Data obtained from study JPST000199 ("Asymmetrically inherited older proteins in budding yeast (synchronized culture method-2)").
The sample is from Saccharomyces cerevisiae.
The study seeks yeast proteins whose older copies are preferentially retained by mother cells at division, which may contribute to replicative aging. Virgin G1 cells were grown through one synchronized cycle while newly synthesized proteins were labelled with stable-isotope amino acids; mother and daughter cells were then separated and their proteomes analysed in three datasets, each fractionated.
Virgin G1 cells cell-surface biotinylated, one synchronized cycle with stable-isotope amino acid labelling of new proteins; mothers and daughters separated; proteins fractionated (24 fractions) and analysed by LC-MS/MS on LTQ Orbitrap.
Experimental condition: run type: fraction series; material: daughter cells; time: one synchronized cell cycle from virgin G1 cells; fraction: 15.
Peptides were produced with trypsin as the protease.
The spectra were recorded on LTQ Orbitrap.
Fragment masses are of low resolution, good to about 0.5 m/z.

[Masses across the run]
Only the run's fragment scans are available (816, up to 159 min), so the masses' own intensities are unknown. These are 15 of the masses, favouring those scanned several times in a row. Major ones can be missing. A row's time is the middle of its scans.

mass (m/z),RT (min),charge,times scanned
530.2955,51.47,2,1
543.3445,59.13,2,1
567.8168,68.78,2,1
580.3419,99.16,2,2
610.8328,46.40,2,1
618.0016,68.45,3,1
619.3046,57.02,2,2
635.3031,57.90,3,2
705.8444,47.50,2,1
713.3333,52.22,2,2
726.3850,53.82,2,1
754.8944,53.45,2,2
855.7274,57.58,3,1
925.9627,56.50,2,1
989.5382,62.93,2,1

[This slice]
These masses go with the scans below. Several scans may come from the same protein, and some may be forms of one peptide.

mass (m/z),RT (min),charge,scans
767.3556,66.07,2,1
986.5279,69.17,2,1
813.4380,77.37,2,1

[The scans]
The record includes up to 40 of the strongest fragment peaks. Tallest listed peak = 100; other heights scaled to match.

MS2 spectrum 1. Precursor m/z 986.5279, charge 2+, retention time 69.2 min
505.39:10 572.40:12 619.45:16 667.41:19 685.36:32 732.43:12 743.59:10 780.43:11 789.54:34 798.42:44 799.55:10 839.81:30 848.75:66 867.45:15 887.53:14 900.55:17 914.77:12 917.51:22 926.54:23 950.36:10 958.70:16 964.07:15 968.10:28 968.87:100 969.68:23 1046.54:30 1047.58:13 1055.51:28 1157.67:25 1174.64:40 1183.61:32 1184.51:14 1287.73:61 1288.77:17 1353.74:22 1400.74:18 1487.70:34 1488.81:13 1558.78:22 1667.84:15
Ion assignments:
505.39	y5
572.40	b5
619.45	y6
667.41	b6-H2O
685.36	b6
732.43	y7
780.43	b7-H2O
789.54	y8
798.42	b7
799.55	b7 13C
848.75	y16²⁺
900.55	y9-NH3
917.51	y9
926.54	b8
1046.54	y10
1047.58	y10 13C
1055.51	b9
1157.67	y11-NH3
1174.64	y11
1183.61	b10
1184.51	b10 13C
1287.73	y12
1288.77	y12 13C
1353.74	b12
1400.74	y13
1487.70	y14
1488.81	y14 13C
1558.78	y15
1667.84	b15
Top hit: IYHASLLQEQGLNSLGTK
Confidence: 0.99
From: COPII coat assembly protein SEC16 (SEC16, P48415)

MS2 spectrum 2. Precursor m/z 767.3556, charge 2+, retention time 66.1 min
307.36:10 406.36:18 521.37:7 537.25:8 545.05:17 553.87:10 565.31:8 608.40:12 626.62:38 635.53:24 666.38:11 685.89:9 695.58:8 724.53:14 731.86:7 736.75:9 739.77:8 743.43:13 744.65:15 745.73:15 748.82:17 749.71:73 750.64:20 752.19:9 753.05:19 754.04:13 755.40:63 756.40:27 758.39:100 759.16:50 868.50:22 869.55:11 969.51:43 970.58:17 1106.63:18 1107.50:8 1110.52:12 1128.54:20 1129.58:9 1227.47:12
Ion assignments:
406.36	y3
521.37	y4
537.25	a4
553.87	y9²⁺
565.31	b4
608.40	y5
626.62	y10-H2O²⁺
635.53	y10²⁺
666.38	b5
685.89	y11²⁺
755.40	y6
756.40	y6 13C
758.39	p-H2O²⁺
868.50	y7
869.55	y7 13C
969.51	y8
970.58	y8 13C
1106.63	y9
1107.50	y9 13C
1110.52	b9-H2O
1128.54	b9
1129.58	b9 13C
Top hit: YTYHTIFSDVC(cam)K
Confidence: 0.99
From: Nucleoporin NDC1 (NDC1, P32500)

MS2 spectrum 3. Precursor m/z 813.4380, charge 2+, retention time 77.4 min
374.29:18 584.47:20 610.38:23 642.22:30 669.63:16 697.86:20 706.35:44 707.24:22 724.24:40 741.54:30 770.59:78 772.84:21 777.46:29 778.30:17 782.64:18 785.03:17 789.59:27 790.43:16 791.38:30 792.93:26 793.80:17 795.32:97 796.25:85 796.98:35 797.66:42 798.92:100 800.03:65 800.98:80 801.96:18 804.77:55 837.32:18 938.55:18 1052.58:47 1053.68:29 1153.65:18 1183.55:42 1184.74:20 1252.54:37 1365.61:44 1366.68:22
Ion assignments:
374.29	y3
610.38	y5
642.22	y11²⁺
706.35	y6-H2O or y12²⁺
724.24	y6
804.77	p-H2O²⁺
837.32	y7
938.55	y8
1052.58	y9
1053.68	y9 13C
1153.65	b10
1183.55	y10
1184.74	y10 13C
1252.54	b11
1365.61	b12
1366.68	b12 13C
Top hit: TIEVMNTLNHVINK
Confidence: 0.99
From: Inositol diphosphatase SIW14 (SIW14, P53965)

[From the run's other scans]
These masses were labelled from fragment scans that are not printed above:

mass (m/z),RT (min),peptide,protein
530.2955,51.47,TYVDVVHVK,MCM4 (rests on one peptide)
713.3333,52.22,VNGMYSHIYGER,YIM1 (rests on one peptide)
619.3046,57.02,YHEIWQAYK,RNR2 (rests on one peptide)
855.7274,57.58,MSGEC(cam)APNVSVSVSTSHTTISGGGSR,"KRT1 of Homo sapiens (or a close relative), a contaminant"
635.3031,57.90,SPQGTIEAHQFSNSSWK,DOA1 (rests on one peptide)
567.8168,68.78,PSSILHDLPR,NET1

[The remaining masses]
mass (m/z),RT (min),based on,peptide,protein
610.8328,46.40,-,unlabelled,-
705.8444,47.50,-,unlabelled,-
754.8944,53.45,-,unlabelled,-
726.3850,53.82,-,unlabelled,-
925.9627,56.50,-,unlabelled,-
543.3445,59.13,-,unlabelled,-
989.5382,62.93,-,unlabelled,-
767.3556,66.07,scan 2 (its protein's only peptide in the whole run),YTYHTIFSDVC(cam)K,NDC1 (rests on one peptide)
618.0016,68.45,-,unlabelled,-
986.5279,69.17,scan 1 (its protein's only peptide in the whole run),IYHASLLQEQGLNSLGTK,SEC16 (rests on one peptide)
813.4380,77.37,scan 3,TIEVMNTLNHVINK,SIW14
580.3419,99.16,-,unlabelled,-